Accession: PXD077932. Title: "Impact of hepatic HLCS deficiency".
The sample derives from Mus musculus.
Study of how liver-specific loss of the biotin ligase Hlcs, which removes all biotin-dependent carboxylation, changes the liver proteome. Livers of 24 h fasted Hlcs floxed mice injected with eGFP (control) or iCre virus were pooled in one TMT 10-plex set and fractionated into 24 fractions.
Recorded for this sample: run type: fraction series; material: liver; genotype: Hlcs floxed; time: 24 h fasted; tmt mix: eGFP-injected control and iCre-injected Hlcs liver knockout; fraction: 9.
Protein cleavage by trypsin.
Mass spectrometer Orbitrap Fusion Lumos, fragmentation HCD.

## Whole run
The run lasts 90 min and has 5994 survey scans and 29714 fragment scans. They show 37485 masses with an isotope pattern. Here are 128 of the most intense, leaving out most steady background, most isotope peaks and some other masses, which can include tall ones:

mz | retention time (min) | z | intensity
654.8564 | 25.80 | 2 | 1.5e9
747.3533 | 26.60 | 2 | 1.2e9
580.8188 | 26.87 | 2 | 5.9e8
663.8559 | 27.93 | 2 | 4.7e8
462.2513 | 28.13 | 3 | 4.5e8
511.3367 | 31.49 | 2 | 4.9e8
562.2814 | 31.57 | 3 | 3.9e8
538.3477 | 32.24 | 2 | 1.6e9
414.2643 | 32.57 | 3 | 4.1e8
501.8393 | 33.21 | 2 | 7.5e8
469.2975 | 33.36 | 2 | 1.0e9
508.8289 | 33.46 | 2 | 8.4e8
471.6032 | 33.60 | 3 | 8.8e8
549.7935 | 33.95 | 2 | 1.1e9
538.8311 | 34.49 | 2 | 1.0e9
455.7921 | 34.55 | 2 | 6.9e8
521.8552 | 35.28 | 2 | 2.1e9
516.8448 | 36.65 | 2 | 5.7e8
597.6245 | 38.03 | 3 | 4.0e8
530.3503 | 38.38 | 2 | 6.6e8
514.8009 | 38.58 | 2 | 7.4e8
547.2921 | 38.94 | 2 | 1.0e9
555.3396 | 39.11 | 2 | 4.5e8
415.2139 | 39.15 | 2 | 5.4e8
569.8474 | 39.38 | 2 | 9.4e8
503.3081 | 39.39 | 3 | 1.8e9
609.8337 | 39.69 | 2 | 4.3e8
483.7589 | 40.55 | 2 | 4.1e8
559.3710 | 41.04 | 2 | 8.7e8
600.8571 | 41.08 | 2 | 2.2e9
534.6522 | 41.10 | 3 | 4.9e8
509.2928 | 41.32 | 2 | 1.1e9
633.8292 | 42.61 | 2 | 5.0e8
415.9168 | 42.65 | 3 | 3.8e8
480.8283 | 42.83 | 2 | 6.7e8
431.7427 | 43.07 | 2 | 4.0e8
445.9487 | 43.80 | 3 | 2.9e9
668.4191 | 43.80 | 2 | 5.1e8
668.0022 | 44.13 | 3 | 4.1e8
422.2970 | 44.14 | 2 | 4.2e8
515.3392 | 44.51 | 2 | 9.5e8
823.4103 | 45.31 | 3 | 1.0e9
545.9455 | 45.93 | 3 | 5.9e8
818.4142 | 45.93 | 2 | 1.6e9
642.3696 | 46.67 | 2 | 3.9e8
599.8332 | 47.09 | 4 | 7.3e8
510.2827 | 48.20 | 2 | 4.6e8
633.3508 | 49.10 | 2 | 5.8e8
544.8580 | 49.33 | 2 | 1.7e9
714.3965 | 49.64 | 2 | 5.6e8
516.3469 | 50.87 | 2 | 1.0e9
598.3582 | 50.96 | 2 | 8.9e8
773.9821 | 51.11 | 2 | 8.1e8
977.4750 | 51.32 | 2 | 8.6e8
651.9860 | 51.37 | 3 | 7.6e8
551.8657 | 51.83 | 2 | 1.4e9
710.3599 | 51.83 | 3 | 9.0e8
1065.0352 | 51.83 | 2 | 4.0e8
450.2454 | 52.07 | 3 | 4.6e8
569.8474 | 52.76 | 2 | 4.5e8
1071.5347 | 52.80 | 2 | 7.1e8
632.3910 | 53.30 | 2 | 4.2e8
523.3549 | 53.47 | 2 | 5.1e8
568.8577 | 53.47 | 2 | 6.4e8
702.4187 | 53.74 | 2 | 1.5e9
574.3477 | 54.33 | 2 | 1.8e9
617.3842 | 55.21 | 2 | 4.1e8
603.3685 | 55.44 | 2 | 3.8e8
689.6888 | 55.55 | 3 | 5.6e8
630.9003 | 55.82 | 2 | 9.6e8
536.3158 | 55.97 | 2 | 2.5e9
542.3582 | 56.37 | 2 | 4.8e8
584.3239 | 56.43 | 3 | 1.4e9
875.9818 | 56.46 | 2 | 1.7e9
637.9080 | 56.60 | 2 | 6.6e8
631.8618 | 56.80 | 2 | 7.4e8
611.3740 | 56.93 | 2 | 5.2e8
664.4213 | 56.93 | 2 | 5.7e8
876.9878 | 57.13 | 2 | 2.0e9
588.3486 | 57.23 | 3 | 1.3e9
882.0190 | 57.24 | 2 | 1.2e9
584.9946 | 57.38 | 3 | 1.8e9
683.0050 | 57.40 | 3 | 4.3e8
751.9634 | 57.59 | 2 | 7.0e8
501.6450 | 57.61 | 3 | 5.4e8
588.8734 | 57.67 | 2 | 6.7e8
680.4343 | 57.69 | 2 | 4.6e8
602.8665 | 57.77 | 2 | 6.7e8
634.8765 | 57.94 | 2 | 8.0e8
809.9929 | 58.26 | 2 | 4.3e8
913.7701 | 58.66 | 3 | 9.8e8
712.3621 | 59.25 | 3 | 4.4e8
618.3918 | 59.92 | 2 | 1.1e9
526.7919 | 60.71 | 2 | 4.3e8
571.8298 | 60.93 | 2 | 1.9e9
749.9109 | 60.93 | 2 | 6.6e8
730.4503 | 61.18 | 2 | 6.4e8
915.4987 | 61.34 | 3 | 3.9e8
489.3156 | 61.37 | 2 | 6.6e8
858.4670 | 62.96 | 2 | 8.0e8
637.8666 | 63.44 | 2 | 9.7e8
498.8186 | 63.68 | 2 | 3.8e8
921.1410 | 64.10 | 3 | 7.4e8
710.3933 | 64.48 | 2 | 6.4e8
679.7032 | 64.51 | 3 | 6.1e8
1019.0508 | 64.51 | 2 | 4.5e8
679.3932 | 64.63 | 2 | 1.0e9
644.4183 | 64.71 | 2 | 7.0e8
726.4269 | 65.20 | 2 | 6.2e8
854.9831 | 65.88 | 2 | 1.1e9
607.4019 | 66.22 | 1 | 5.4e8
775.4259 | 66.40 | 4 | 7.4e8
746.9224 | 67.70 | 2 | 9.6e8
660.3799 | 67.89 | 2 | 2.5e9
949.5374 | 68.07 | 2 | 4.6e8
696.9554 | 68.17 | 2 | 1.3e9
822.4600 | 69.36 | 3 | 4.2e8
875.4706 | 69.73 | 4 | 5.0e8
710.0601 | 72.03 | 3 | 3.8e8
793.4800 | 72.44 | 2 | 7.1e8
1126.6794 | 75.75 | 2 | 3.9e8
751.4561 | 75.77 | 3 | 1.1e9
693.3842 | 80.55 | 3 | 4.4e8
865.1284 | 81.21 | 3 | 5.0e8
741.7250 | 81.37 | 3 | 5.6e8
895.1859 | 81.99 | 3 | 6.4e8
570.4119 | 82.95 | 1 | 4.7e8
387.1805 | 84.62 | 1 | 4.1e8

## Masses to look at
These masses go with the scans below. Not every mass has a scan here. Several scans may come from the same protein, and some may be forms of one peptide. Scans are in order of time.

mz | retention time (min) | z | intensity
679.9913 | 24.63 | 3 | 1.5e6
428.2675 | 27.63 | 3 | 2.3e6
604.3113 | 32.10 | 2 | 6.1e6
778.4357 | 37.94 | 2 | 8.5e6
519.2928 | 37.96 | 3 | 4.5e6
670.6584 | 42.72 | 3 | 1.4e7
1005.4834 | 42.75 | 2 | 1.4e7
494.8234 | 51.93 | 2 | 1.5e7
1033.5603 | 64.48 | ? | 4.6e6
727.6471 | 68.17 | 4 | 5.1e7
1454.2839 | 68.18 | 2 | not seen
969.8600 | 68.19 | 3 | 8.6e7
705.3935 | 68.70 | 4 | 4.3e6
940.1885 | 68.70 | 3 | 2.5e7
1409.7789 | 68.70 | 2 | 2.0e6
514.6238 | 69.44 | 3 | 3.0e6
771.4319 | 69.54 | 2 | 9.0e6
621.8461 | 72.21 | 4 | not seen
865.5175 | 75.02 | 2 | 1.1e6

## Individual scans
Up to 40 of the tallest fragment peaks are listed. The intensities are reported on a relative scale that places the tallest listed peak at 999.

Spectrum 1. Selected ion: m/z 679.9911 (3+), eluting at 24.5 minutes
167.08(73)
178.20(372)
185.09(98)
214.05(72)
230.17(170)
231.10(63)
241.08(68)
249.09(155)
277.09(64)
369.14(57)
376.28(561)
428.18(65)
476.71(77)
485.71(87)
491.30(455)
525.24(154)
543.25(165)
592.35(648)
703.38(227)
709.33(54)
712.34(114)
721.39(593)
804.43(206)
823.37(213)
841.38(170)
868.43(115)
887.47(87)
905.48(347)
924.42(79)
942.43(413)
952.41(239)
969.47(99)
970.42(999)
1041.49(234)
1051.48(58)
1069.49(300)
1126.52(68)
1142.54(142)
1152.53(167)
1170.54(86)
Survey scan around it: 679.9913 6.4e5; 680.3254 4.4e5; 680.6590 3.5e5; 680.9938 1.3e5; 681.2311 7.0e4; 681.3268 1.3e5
Peak labels:
- 376.28: y1 +K(+229.16)
- 491.30: y2 +D
- 592.35: y3 +T
- 721.39: y4 +E
- 868.43: y5 +M(+15.99)
- 969.47: y6 +T
- 543.25: b4
- 841.38: b7 +PSN
- 970.42: b8 +E
- 485.71: b8^2
- 1069.49: b9 +V
- 1170.54: b10 +T
- 703.38: y4-H2O
- 804.43: y5-CH4SO
- 905.48: y6-CH4SO
- 241.08: b2-H2O
- 369.14: b3-H2O
- 525.24: b4-H2O
- 709.33: b6-H2O
- 823.37: b7-H2O
- 952.41: b8-H2O
- 476.71: b8-H2O^2
- 1051.48: b9-H2O
- 1152.53: b10-H2O
- 231.10: a2
- 942.43: a8
- 1041.49: a9
- 1142.54: a10
- 167.08: int(PS-H2O)
- 185.09: int(PS)
- 249.09: int(TM(+15.99))
- 277.09: int(M(+15.99)E)
- 428.18: int(PSNE)
- 230.17: cleaved tag
Likeliest peptide: EEQRPSNEVTM(+15.99)ETDK(+229.16)
Assignment confidence: confident

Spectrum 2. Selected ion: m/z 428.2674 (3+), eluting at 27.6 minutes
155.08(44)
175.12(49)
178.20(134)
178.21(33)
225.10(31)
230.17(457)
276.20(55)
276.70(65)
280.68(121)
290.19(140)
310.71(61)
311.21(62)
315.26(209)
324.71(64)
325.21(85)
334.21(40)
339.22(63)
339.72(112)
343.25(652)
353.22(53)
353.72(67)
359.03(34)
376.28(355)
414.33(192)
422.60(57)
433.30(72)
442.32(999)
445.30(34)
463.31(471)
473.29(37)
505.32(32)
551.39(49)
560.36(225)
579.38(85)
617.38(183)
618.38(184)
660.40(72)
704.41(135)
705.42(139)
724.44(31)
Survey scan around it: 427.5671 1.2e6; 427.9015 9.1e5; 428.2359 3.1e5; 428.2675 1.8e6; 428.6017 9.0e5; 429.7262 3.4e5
Peak labels:
- 376.28: y1 +K(+229.16)
- 463.31: y2 +S
- 560.36: y3 +P
- 280.68: y3^2
- 617.38: y4 +G
- 704.41: y5 +S
- 343.25: b1 +(+229.16)-L
- 442.32: b2 +V
- 579.38: b3 +H
- 290.19: b3^2
- 445.30: y2-H2O
- 324.71: b4-H2O^2
- 353.22: b5-H2O^2
- 315.26: a1
- 414.33: a2
- 551.39: a3
- 155.08: int(GP)
- 225.10: int(HS)
- 230.17: cleaved tag
Likeliest peptide: (+229.16)-LVHSGPSK(+229.16)
Assignment confidence: confident

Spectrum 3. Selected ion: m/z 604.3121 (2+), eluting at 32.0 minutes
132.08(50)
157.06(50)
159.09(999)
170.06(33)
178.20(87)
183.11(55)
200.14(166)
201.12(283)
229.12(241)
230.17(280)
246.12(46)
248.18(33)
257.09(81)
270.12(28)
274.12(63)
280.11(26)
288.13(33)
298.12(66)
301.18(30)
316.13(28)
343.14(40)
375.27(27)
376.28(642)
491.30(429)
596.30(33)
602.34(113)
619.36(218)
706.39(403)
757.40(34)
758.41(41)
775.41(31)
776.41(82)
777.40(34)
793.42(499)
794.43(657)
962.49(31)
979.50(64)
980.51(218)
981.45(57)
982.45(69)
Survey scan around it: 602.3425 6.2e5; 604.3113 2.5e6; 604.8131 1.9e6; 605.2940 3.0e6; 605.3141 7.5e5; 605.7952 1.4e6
Peak labels:
- 376.28: y1 +K(+229.16)
- 491.30: y2 +D
- 619.36: y3 +Q
- 706.39: y4 +S
- 793.42: y5 +S
- 979.50: y6 +W
- 229.12: b2 +VE
- 602.34: y3-NH3
- 775.41: y5-H2O
- 201.12: a2
- 246.12: int(WS-CO)
- 274.12: int(WS)
- 288.13: int(EW-CO)
- 298.12: int(EW-H2O)
- 316.13: int(EW)
- 159.09: imm. W
- 230.17: cleaved tag
Likeliest peptide: VEWSSQDK(+229.16)
Assignment confidence: confident

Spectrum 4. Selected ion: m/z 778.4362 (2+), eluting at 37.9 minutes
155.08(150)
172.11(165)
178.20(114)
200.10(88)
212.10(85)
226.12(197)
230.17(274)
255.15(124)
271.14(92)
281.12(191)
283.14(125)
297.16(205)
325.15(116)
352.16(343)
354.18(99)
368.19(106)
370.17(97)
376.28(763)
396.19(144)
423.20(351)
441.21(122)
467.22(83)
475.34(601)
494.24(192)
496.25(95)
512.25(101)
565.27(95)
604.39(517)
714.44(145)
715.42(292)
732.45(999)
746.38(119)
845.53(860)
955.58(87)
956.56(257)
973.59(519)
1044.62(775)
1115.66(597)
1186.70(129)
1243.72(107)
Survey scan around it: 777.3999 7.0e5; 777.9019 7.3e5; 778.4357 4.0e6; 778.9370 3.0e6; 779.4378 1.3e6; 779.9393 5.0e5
Peak labels:
- 376.28: y1 +K(+229.16)
- 475.34: y2 +V
- 604.39: y3 +E
- 732.45: y4 +Q
- 845.53: y5 +I
- 973.59: y6 +Q
- 1044.62: y7 +A
- 1115.66: y8 +A
- 1186.70: y9 +A
- 1243.72: y10 +G
- 370.17: b5
- 441.21: b6 +A
- 512.25: b7 +A
- 714.44: y4-H2O
- 715.42: y4-NH3
- 955.58: y6-H2O
- 956.56: y6-NH3
- 352.16: b5-H2O
- 423.20: b6-H2O
- 494.24: b7-H2O
- 565.27: b8-H2O
- 155.08: int(GP)
- 172.11: int(AQ-CO)
- 200.10: int(AQ)
- 212.10: int(GPG)
- 226.12: int(PGA)
- 271.14: int(AAQ)
- 283.14: int(GPGA)
- 297.16: int(PGAA)
- 368.19: int(PGAAA)
- 496.25: int(PGAAAQ)
- 230.17: cleaved tag
Likeliest peptide: ASGPGAAAQIQEVK(+229.16)
Assignment confidence: confident

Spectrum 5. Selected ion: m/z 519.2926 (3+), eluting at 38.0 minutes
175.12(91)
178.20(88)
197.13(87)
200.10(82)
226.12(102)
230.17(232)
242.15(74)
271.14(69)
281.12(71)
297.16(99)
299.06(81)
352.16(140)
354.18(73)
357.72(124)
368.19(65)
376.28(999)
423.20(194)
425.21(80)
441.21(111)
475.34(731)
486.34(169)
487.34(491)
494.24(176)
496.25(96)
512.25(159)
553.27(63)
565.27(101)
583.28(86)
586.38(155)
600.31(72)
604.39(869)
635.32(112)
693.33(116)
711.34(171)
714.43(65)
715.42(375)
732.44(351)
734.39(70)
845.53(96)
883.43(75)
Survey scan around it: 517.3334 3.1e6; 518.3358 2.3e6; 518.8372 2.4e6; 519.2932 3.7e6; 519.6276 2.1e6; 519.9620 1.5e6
Same neutral mass as scan 4, in a different charge state and at about the same time. Shared peaks include scan 4's b6, b7, y1, y2, y3, y4 and y5.
Peak labels:
- 376.28: y1 +K(+229.16)
- 475.34: y2 +V
- 604.39: y3 +E
- 732.44: y4 +Q
- 845.53: y5 +I
- 441.21: b6
- 512.25: b7 +A
- 583.28: b8 +A
- 711.34: b9 +Q
- 586.38: y3-H2O
- 714.43: y4-H2O
- 715.42: y4-NH3
- 357.72: y4-H2O^2
- 352.16: b5-H2O
- 423.20: b6-H2O
- 494.24: b7-H2O
- 565.27: b8-H2O
- 693.33: b9-H2O
- 200.10: int(AQ)
- 226.12: int(PGA)
- 242.15: int(QI)
- 271.14: int(AAQ)
- 297.16: int(PGAA)
- 368.19: int(PGAAA)
- 496.25: int(PGAAAQ)
- 230.17: cleaved tag
Likeliest peptide: ASGPGAAAQIQEVK(+229.16)
Assignment confidence: confident

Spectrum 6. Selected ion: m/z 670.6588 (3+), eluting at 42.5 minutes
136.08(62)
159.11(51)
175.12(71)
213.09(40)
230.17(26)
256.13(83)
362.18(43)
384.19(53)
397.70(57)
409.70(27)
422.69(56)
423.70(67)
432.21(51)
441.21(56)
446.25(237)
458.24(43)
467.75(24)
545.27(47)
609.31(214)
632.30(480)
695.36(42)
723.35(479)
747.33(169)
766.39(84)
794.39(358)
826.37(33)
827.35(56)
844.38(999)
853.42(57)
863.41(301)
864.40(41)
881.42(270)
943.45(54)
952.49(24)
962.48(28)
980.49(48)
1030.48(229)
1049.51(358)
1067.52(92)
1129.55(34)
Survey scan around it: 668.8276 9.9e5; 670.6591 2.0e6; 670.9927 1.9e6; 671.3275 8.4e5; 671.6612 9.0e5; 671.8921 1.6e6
Peak labels:
- 175.12: y1 +R
- 458.24: y4 +GPE
- 545.27: y5 +S
- 632.30: y6 +S
- 747.33: y7 +D
- 844.38: y8 +P
- 422.69: y8^2
- 943.45: y9 +V
- 1030.48: y10 +S
- 1129.55: y11 +V
- 446.25: b2 +(+229.16)-TD
- 609.31: b3 +Y
- 723.35: b4 +N
- 794.39: b5 +A
- 881.42: b6 +S
- 980.49: b7 +V
- 1067.52: b8 +S
- 384.19: y3-NH3
- 441.21: y4-NH3
- 826.37: y8-H2O
- 827.35: y8-NH3
- 863.41: b6-H2O
- 864.40: b6-NH3
- 962.48: b7-H2O
- 1049.51: b8-H2O
- 695.36: a4
- 766.39: a5
- 853.42: a6
- 952.49: a7
- 213.09: int(PD)
- 136.08: imm. Y
- 230.17: cleaved tag
Likeliest peptide: (+229.16)-TDYNASVSVPDSSGPER
Assignment confidence: confident

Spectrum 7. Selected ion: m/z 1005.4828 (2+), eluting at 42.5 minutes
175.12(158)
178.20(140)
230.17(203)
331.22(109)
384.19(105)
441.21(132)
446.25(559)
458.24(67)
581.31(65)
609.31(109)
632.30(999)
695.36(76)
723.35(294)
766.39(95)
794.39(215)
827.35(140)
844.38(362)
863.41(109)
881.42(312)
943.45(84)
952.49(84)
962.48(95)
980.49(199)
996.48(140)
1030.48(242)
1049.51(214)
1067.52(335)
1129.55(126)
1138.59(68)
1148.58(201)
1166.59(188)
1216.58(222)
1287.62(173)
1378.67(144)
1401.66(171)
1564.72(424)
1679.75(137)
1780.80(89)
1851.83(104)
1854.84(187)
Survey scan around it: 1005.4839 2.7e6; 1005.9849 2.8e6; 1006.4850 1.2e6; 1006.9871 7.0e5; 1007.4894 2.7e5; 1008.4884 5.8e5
The same neutral mass as scan 6, in a different charge state and at about the same time. Recurring here: scan 6's b8, y1, y4, y6, y8, y9, y10 and y11.
Peak labels:
- 175.12: y1 +R
- 458.24: y4 +GPE
- 632.30: y6 +SS
- 844.38: y8 +PD
- 943.45: y9 +V
- 1030.48: y10 +S
- 1129.55: y11 +V
- 1216.58: y12 +S
- 1287.62: y13 +A
- 1401.66: y14 +N
- 1564.72: y15 +Y
- 1679.75: y16 +D
- 331.22: b1 +(+229.16)-T
- 446.25: b2 +D
- 609.31: b3 +Y
- 723.35: b4 +N
- 794.39: b5 +A
- 881.42: b6 +S
- 980.49: b7 +V
- 1067.52: b8 +S
- 1166.59: b9 +V
- 1378.67: b11 +PD
- 384.19: y3-NH3
- 441.21: y4-NH3
- 827.35: y8-NH3
- 863.41: b6-H2O
- 962.48: b7-H2O
- 1049.51: b8-H2O
- 1148.58: b9-H2O
- 581.31: a3
- 695.36: a4
- 766.39: a5
- 952.49: a7
- 1138.59: a9
- 996.48: precursor-H2O^2
- 230.17: cleaved tag
Likeliest peptide: (+229.16)-TDYNASVSVPDSSGPER
Assignment confidence: confident

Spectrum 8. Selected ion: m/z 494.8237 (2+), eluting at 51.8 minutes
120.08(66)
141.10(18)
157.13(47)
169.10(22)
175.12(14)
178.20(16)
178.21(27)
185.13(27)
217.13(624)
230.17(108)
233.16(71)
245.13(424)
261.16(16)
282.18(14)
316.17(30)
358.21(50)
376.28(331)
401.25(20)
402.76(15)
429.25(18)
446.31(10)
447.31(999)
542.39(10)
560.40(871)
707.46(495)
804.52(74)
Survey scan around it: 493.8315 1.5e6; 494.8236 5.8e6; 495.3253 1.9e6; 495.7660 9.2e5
Peak labels:
- 376.28: y1 +K(+229.16)
- 447.31: y2 +A
- 560.40: y3 +I
- 707.46: y4 +F
- 804.52: y5 +P
- 402.76: y5^2
- 185.13: b2 +LA
- 282.18: b3 +P
- 429.25: b4 +F
- 542.39: y3-H2O
- 157.13: a2
- 401.25: a4
- 141.10: int(AP-CO)
- 169.10: int(AP)
- 217.13: int(PF-CO)
- 233.16: int(FI-CO)
- 245.13: int(PF)
- 261.16: int(FI)
- 316.17: int(APF)
- 358.21: int(PFI)
- 120.08: imm. F
- 230.17: cleaved tag
Likeliest peptide: LAPFIAK(+229.16)
Assignment confidence: leaning
Competing matches: IAPFIAK(+229.16) (doubtful)
Leucine and isoleucine cannot be told apart here.

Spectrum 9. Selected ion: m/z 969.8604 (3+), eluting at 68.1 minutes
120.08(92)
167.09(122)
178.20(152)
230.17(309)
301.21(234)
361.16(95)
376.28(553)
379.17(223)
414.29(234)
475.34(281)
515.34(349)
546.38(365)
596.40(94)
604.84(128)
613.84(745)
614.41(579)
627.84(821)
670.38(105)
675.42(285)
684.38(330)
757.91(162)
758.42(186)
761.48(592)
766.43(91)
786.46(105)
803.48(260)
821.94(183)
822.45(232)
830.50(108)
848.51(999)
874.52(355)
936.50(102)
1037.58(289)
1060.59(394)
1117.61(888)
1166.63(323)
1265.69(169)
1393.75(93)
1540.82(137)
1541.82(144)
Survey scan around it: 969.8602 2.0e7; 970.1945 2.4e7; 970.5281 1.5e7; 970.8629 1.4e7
Peak labels:
- 376.28: y1 +K(+229.16)
- 475.34: y2 +V
- 546.38: y3 +A
- 675.42: y4 +E
- 803.48: y5 +Q
- 874.52: y6 +A
- 1037.58: y7 +Y
- 1166.63: y8 +E
- 1265.69: y9 +V
- 1393.75: y10 +Q
- 1540.82: y11 +F
- 301.21: b1 +(+229.16)-A
- 414.29: b2 +I
- 515.34: b3 +T
- 614.41: b4 +V
- 761.48: b5 +F
- 848.51: b6 +S
- 1060.59: b8 +PD
- 1117.61: b9 +G
- 627.84: b10^2 +H
- 684.38: b11^2 +L
- 757.91: b12^2 +F
- 821.94: b13^2 +Q
- 786.46: y5-NH3
- 596.40: b4-H2O
- 830.50: b6-H2O
- 120.08: imm. F
- 230.17: cleaved tag
- 758.42: b12^2 M+1
- 822.45: b13^2 M+1
- 1541.82: y11 M+1
Likeliest peptide: (+229.16)-AITVFSPDGHLFQVEYAQEAVK(+229.16)
Assignment confidence: confident

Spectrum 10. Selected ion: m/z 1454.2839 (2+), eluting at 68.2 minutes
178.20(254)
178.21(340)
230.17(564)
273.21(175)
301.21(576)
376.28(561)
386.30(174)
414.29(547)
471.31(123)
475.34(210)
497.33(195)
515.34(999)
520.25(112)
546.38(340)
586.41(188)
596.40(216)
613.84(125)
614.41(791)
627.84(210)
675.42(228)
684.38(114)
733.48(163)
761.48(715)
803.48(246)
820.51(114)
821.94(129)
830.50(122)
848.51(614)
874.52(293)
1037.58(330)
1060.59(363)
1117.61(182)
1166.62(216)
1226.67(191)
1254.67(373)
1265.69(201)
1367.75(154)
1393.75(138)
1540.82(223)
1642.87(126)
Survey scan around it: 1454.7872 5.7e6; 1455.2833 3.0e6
Same neutral mass as scan 9, at another charge and at about the same time. Shared peaks include scan 9's y4, y5, y6, y7, y8, y9, y10 and y11.
Peak labels:
- 376.28: y1 +K(+229.16)
- 475.34: y2 +V
- 546.38: y3 +A
- 675.42: y4 +E
- 803.48: y5 +Q
- 874.52: y6 +A
- 1037.58: y7 +Y
- 1166.62: y8 +E
- 1265.69: y9 +V
- 1393.75: y10 +Q
- 1540.82: y11 +F
- 301.21: b1 +(+229.16)-A
- 414.29: b2 +I
- 515.34: b3 +T
- 614.41: b4 +V
- 761.48: b5 +F
- 848.51: b6 +S
- 1060.59: b8 +PD
- 1117.61: b9 +G
- 1254.67: b10 +H
- 1367.75: b11 +L
- 684.38: b11^2
- 1642.87: b13 +FQ
- 821.94: b13^2
- 497.33: b3-H2O
- 596.40: b4-H2O
- 830.50: b6-H2O
- 273.21: a1
- 386.30: a2
- 586.41: a4
- 733.48: a5
- 820.51: a6
- 1226.67: a10
- 520.25: int(PDGHL)
- 230.17: cleaved tag
Likeliest peptide: (+229.16)-AITVFSPDGHLFQVEYAQEAVK(+229.16)
Assignment confidence: confident

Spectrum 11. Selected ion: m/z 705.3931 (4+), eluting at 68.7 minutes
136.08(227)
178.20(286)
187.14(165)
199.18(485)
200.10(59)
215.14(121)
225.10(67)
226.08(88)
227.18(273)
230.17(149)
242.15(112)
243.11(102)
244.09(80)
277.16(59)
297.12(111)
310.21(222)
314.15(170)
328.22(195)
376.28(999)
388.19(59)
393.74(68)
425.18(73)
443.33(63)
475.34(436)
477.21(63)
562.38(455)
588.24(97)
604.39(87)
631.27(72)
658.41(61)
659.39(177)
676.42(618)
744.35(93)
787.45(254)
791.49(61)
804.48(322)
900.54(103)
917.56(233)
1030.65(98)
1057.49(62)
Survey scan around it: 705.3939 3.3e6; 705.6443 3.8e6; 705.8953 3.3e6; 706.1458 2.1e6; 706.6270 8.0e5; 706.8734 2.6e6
Peak labels:
- 376.28: y1 +K(+229.16)
- 475.34: y2 +V
- 562.38: y3 +S
- 676.42: y4 +N
- 804.48: y5 +Q
- 917.56: y6 +L
- 1030.65: y7 +L
- 227.18: b2 +II
- 328.22: b3 +T
- 658.41: y4-H2O
- 659.39: y4-NH3
- 787.45: y5-NH3
- 393.74: y5-H2O^2
- 900.54: y6-NH3
- 310.21: b3-H2O
- 199.18: a2
- 187.14: int(IT-CO)
- 200.10: int(AQ)
- 215.14: int(IT)
- 242.15: int(QI)
- 243.11: int(QN)
- 244.09: int(QD)
- 277.16: int(YL)
- 314.15: int(QNA)
- 388.19: int(TGTQ)
- 477.21: int(NAQY)
- 136.08: imm. Y
- 230.17: cleaved tag
Likeliest peptide: IITITGTQDQIQNAQYLLQNSVK(+229.16)
Assignment confidence: fairly confident

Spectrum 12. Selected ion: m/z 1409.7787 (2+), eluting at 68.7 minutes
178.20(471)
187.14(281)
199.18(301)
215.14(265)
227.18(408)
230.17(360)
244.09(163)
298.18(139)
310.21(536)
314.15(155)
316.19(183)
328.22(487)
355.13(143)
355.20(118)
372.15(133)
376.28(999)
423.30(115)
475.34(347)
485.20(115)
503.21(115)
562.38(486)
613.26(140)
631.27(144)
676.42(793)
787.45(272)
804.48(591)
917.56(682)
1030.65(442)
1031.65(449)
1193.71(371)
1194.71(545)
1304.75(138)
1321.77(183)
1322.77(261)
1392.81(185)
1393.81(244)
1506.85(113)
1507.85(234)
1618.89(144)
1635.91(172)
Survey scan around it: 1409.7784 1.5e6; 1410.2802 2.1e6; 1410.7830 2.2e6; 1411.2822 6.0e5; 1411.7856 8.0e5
Same neutral mass as scan 11, at another charge and at about the same time. Shared peaks include scan 11's b3, y1, y2, y3, y4, y5, y6 and y7.
Peak labels:
- 376.28: y1 +K(+229.16)
- 475.34: y2 +V
- 562.38: y3 +S
- 676.42: y4 +N
- 804.48: y5 +Q
- 917.56: y6 +L
- 1030.65: y7 +L
- 1193.71: y8 +Y
- 1321.77: y9 +Q
- 1392.81: y10 +A
- 1506.85: y11 +N
- 227.18: b2 +II
- 328.22: b3 +T
- 787.45: y5-NH3
- 1304.75: y9-NH3
- 310.21: b3-H2O
- 423.30: b4-H2O
- 199.18: a2
- 187.14: int(IT-CO)
- 215.14: int(IT)
- 244.09: int(QD)
- 298.18: int(TIT-H2O)
- 314.15: int(QNA)
- 316.19: int(TIT)
- 372.15: int(QDQ)
- 230.17: cleaved tag
- 1031.65: y7 M+1
- 1194.71: y8 M+1
- 1322.77: y9 M+1
- 1393.81: y10 M+1
Likeliest peptide: IITITGTQDQIQNAQYLLQNSVK(+229.16)
Assignment confidence: confident

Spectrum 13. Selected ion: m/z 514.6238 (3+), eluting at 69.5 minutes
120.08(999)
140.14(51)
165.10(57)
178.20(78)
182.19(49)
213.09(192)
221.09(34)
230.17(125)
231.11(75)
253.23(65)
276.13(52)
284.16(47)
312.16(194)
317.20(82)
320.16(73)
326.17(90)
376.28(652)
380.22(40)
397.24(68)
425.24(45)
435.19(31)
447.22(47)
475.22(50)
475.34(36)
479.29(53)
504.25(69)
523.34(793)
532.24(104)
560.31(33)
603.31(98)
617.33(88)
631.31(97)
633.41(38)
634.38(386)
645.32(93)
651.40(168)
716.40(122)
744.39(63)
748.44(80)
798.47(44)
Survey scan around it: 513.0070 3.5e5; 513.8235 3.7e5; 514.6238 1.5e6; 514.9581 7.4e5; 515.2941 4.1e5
Peak labels:
- 376.28: y1 +K(+229.16)
- 523.34: y2 +F
- 651.40: y3 +Q
- 798.47: y4 +F
- 326.17: b3 +LPD
- 425.24: b4 +V
- 645.32: b6 +YG
- 744.39: b7 +V
- 634.38: y3-NH3
- 397.24: a4
- 617.33: a6
- 716.40: a7
- 213.09: int(PD)
- 221.09: int(YG)
- 276.13: int(FQ)
- 312.16: int(PDV)
- 320.16: int(VYG)
- 435.19: int(DVYG)
- 475.22: int(PDVY)
- 532.24: int(PDVYG)
- 631.31: int(PDVYGV)
- 120.08: imm. F
- 230.17: cleaved tag
Likeliest peptide: LPDVYGVFQFK(+229.16)
Assignment confidence: confident

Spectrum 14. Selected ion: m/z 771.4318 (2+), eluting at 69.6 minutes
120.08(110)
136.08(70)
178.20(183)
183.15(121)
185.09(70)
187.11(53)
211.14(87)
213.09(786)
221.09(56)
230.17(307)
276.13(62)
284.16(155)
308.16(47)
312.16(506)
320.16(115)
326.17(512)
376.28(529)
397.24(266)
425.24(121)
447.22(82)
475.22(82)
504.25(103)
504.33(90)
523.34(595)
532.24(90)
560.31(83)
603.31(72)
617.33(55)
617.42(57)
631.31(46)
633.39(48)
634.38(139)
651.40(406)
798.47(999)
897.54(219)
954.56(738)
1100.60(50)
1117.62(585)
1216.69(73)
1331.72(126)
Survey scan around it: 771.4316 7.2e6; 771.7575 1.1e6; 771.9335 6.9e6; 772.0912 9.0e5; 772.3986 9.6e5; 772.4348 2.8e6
Same neutral mass as scan 13, in a different charge state and at about the same time. The peaks in common include scan 13's b3, b4, y1, y2, y3 and y4.
Peak labels:
- 376.28: y1 +K(+229.16)
- 523.34: y2 +F
- 651.40: y3 +Q
- 798.47: y4 +F
- 897.54: y5 +V
- 954.56: y6 +G
- 1117.62: y7 +Y
- 1216.69: y8 +V
- 1331.72: y9 +D
- 211.14: b2 +LP
- 326.17: b3 +D
- 425.24: b4 +V
- 633.39: y3-H2O
- 634.38: y3-NH3
- 1100.60: y7-NH3
- 308.16: b3-H2O
- 183.15: a2
- 397.24: a4
- 185.09: int(PD-CO)
- 213.09: int(PD)
- 221.09: int(YG)
- 276.13: int(FQ)
- 312.16: int(PDV)
- 320.16: int(VYG)
- 475.22: int(PDVY)
- 532.24: int(PDVYG)
- 631.31: int(PDVYGV)
- 120.08: imm. F
- 136.08: imm. Y
- 230.17: cleaved tag
Likeliest peptide: LPDVYGVFQFK(+229.16)
Assignment confidence: confident

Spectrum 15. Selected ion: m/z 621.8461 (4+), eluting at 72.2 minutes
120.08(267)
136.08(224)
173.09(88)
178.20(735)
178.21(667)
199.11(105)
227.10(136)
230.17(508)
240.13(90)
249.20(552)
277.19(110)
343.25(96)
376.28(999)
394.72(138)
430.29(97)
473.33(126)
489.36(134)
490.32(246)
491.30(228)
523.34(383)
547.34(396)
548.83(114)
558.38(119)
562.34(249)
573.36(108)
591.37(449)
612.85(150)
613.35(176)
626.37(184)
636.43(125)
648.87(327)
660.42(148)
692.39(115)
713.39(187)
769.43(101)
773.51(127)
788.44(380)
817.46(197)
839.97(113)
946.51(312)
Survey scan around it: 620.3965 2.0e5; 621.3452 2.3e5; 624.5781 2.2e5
Peak labels:
- 376.28: y1 +K(+229.16)
- 523.34: y2 +F
- 612.85: y8^2
- 769.43: y11^2 +LEA
- 343.25: b1 +(+229.16)-I
- 490.32: b2 +F
- 591.37: b3 +T
- 817.46: b5 +PE
- 946.51: b6 +E
- 573.36: b3-H2O
- 120.08: imm. F
- 136.08: imm. Y
- 230.17: cleaved tag
- 613.35: y8^2 M+1
Likeliest peptide: (+229.16)-IFTPEELEAEVGRYPFK(+229.16) as its M+1 isotope
Assignment confidence: confident

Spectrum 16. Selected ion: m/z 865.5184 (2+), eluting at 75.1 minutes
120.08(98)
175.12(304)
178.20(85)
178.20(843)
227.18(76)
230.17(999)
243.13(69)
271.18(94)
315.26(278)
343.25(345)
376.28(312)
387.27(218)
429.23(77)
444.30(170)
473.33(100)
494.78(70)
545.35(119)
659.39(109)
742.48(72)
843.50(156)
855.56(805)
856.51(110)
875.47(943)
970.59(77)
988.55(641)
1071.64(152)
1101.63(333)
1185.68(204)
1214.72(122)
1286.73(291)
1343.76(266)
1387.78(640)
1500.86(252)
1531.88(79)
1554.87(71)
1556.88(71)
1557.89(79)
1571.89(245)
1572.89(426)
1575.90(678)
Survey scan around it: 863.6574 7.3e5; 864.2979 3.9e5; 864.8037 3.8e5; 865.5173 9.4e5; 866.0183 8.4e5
Peak labels:
- 175.12: y1 +R
- 387.27: y3 +VL
- 742.48: y6 +ILE
- 855.56: y7 +L
- 970.59: y8 +D
- 1071.64: y9 +T
- 1185.68: y10 +N
- 1286.73: y11 +T
- 1387.78: y12 +T
- 343.25: b1 +(+229.16)-L
- 444.30: b2 +T
- 545.35: b3 +T
- 659.39: b4 +N
- 875.47: b6 +TD
- 988.55: b7 +L
- 1101.63: b8 +I
- 1214.72: b9 +L
- 1343.76: b10 +E
- 271.18: y2-NH3
- 315.26: a1
- 856.51: precursor-H2O^2
- 227.18: int(LI)
- 243.13: int(LE)
- 230.17: cleaved tag
Likeliest peptide: (+229.16)-LTTNTDLILEVLR
Assignment confidence: confident

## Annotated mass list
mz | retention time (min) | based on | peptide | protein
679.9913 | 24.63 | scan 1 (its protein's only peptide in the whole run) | EEQRPSNEVTM(+15.99)ETDK(+229.16) | Fam114a2 (rests on one peptide)
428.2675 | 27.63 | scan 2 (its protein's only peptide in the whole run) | (+229.16)-LVHSGPSK(+229.16) | Snta1 (rests on one peptide)
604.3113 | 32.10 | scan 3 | VEWSSQDK(+229.16) | Pgghg
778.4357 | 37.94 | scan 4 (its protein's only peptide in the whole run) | ASGPGAAAQIQEVK(+229.16) | Slc4a1 (rests on one peptide)
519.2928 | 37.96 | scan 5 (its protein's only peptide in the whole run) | ASGPGAAAQIQEVK(+229.16) | Slc4a1 (rests on one peptide)
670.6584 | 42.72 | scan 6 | (+229.16)-TDYNASVSVPDSSGPER | Hnrnpk
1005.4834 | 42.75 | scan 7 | (+229.16)-TDYNASVSVPDSSGPER | Hnrnpk
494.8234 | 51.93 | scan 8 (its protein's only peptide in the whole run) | LAPFIAK(+229.16) (I or L uncertain) | Fech (or a close relative) (rests on one peptide)
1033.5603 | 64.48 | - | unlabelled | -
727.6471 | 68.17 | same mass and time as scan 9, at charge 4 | (+229.16)-AITVFSPDGHLFQVEYAQEAVK(+229.16) | Psma7 (or a close relative)
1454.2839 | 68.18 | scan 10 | (+229.16)-AITVFSPDGHLFQVEYAQEAVK(+229.16) | Psma7 (or a close relative)
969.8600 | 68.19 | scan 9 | (+229.16)-AITVFSPDGHLFQVEYAQEAVK(+229.16) | Psma7 (or a close relative)
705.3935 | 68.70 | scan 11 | IITITGTQDQIQNAQYLLQNSVK(+229.16) | Hnrnpk
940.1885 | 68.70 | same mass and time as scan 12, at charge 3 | IITITGTQDQIQNAQYLLQNSVK(+229.16) | Hnrnpk
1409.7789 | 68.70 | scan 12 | IITITGTQDQIQNAQYLLQNSVK(+229.16) | Hnrnpk
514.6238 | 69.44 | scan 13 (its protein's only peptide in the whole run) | LPDVYGVFQFK(+229.16) | Ddost (rests on one peptide)
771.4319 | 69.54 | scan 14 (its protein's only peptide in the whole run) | LPDVYGVFQFK(+229.16) | Ddost (rests on one peptide)
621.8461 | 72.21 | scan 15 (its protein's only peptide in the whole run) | (+229.16)-IFTPEELEAEVGRYPFK(+229.16) as its M+1 isotope | Hspa13 (rests on one peptide)
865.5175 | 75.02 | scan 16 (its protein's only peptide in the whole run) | (+229.16)-LTTNTDLILEVLR | Larp4 (rests on one peptide)

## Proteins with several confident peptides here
- Scans 6, 7, 11 and 12: 2 peptides of Heterogeneous nuclear ribonucleoprotein K (Hnrnpk, P61979). These scans cover residues 70-86 and 434-456 of its 463 residues.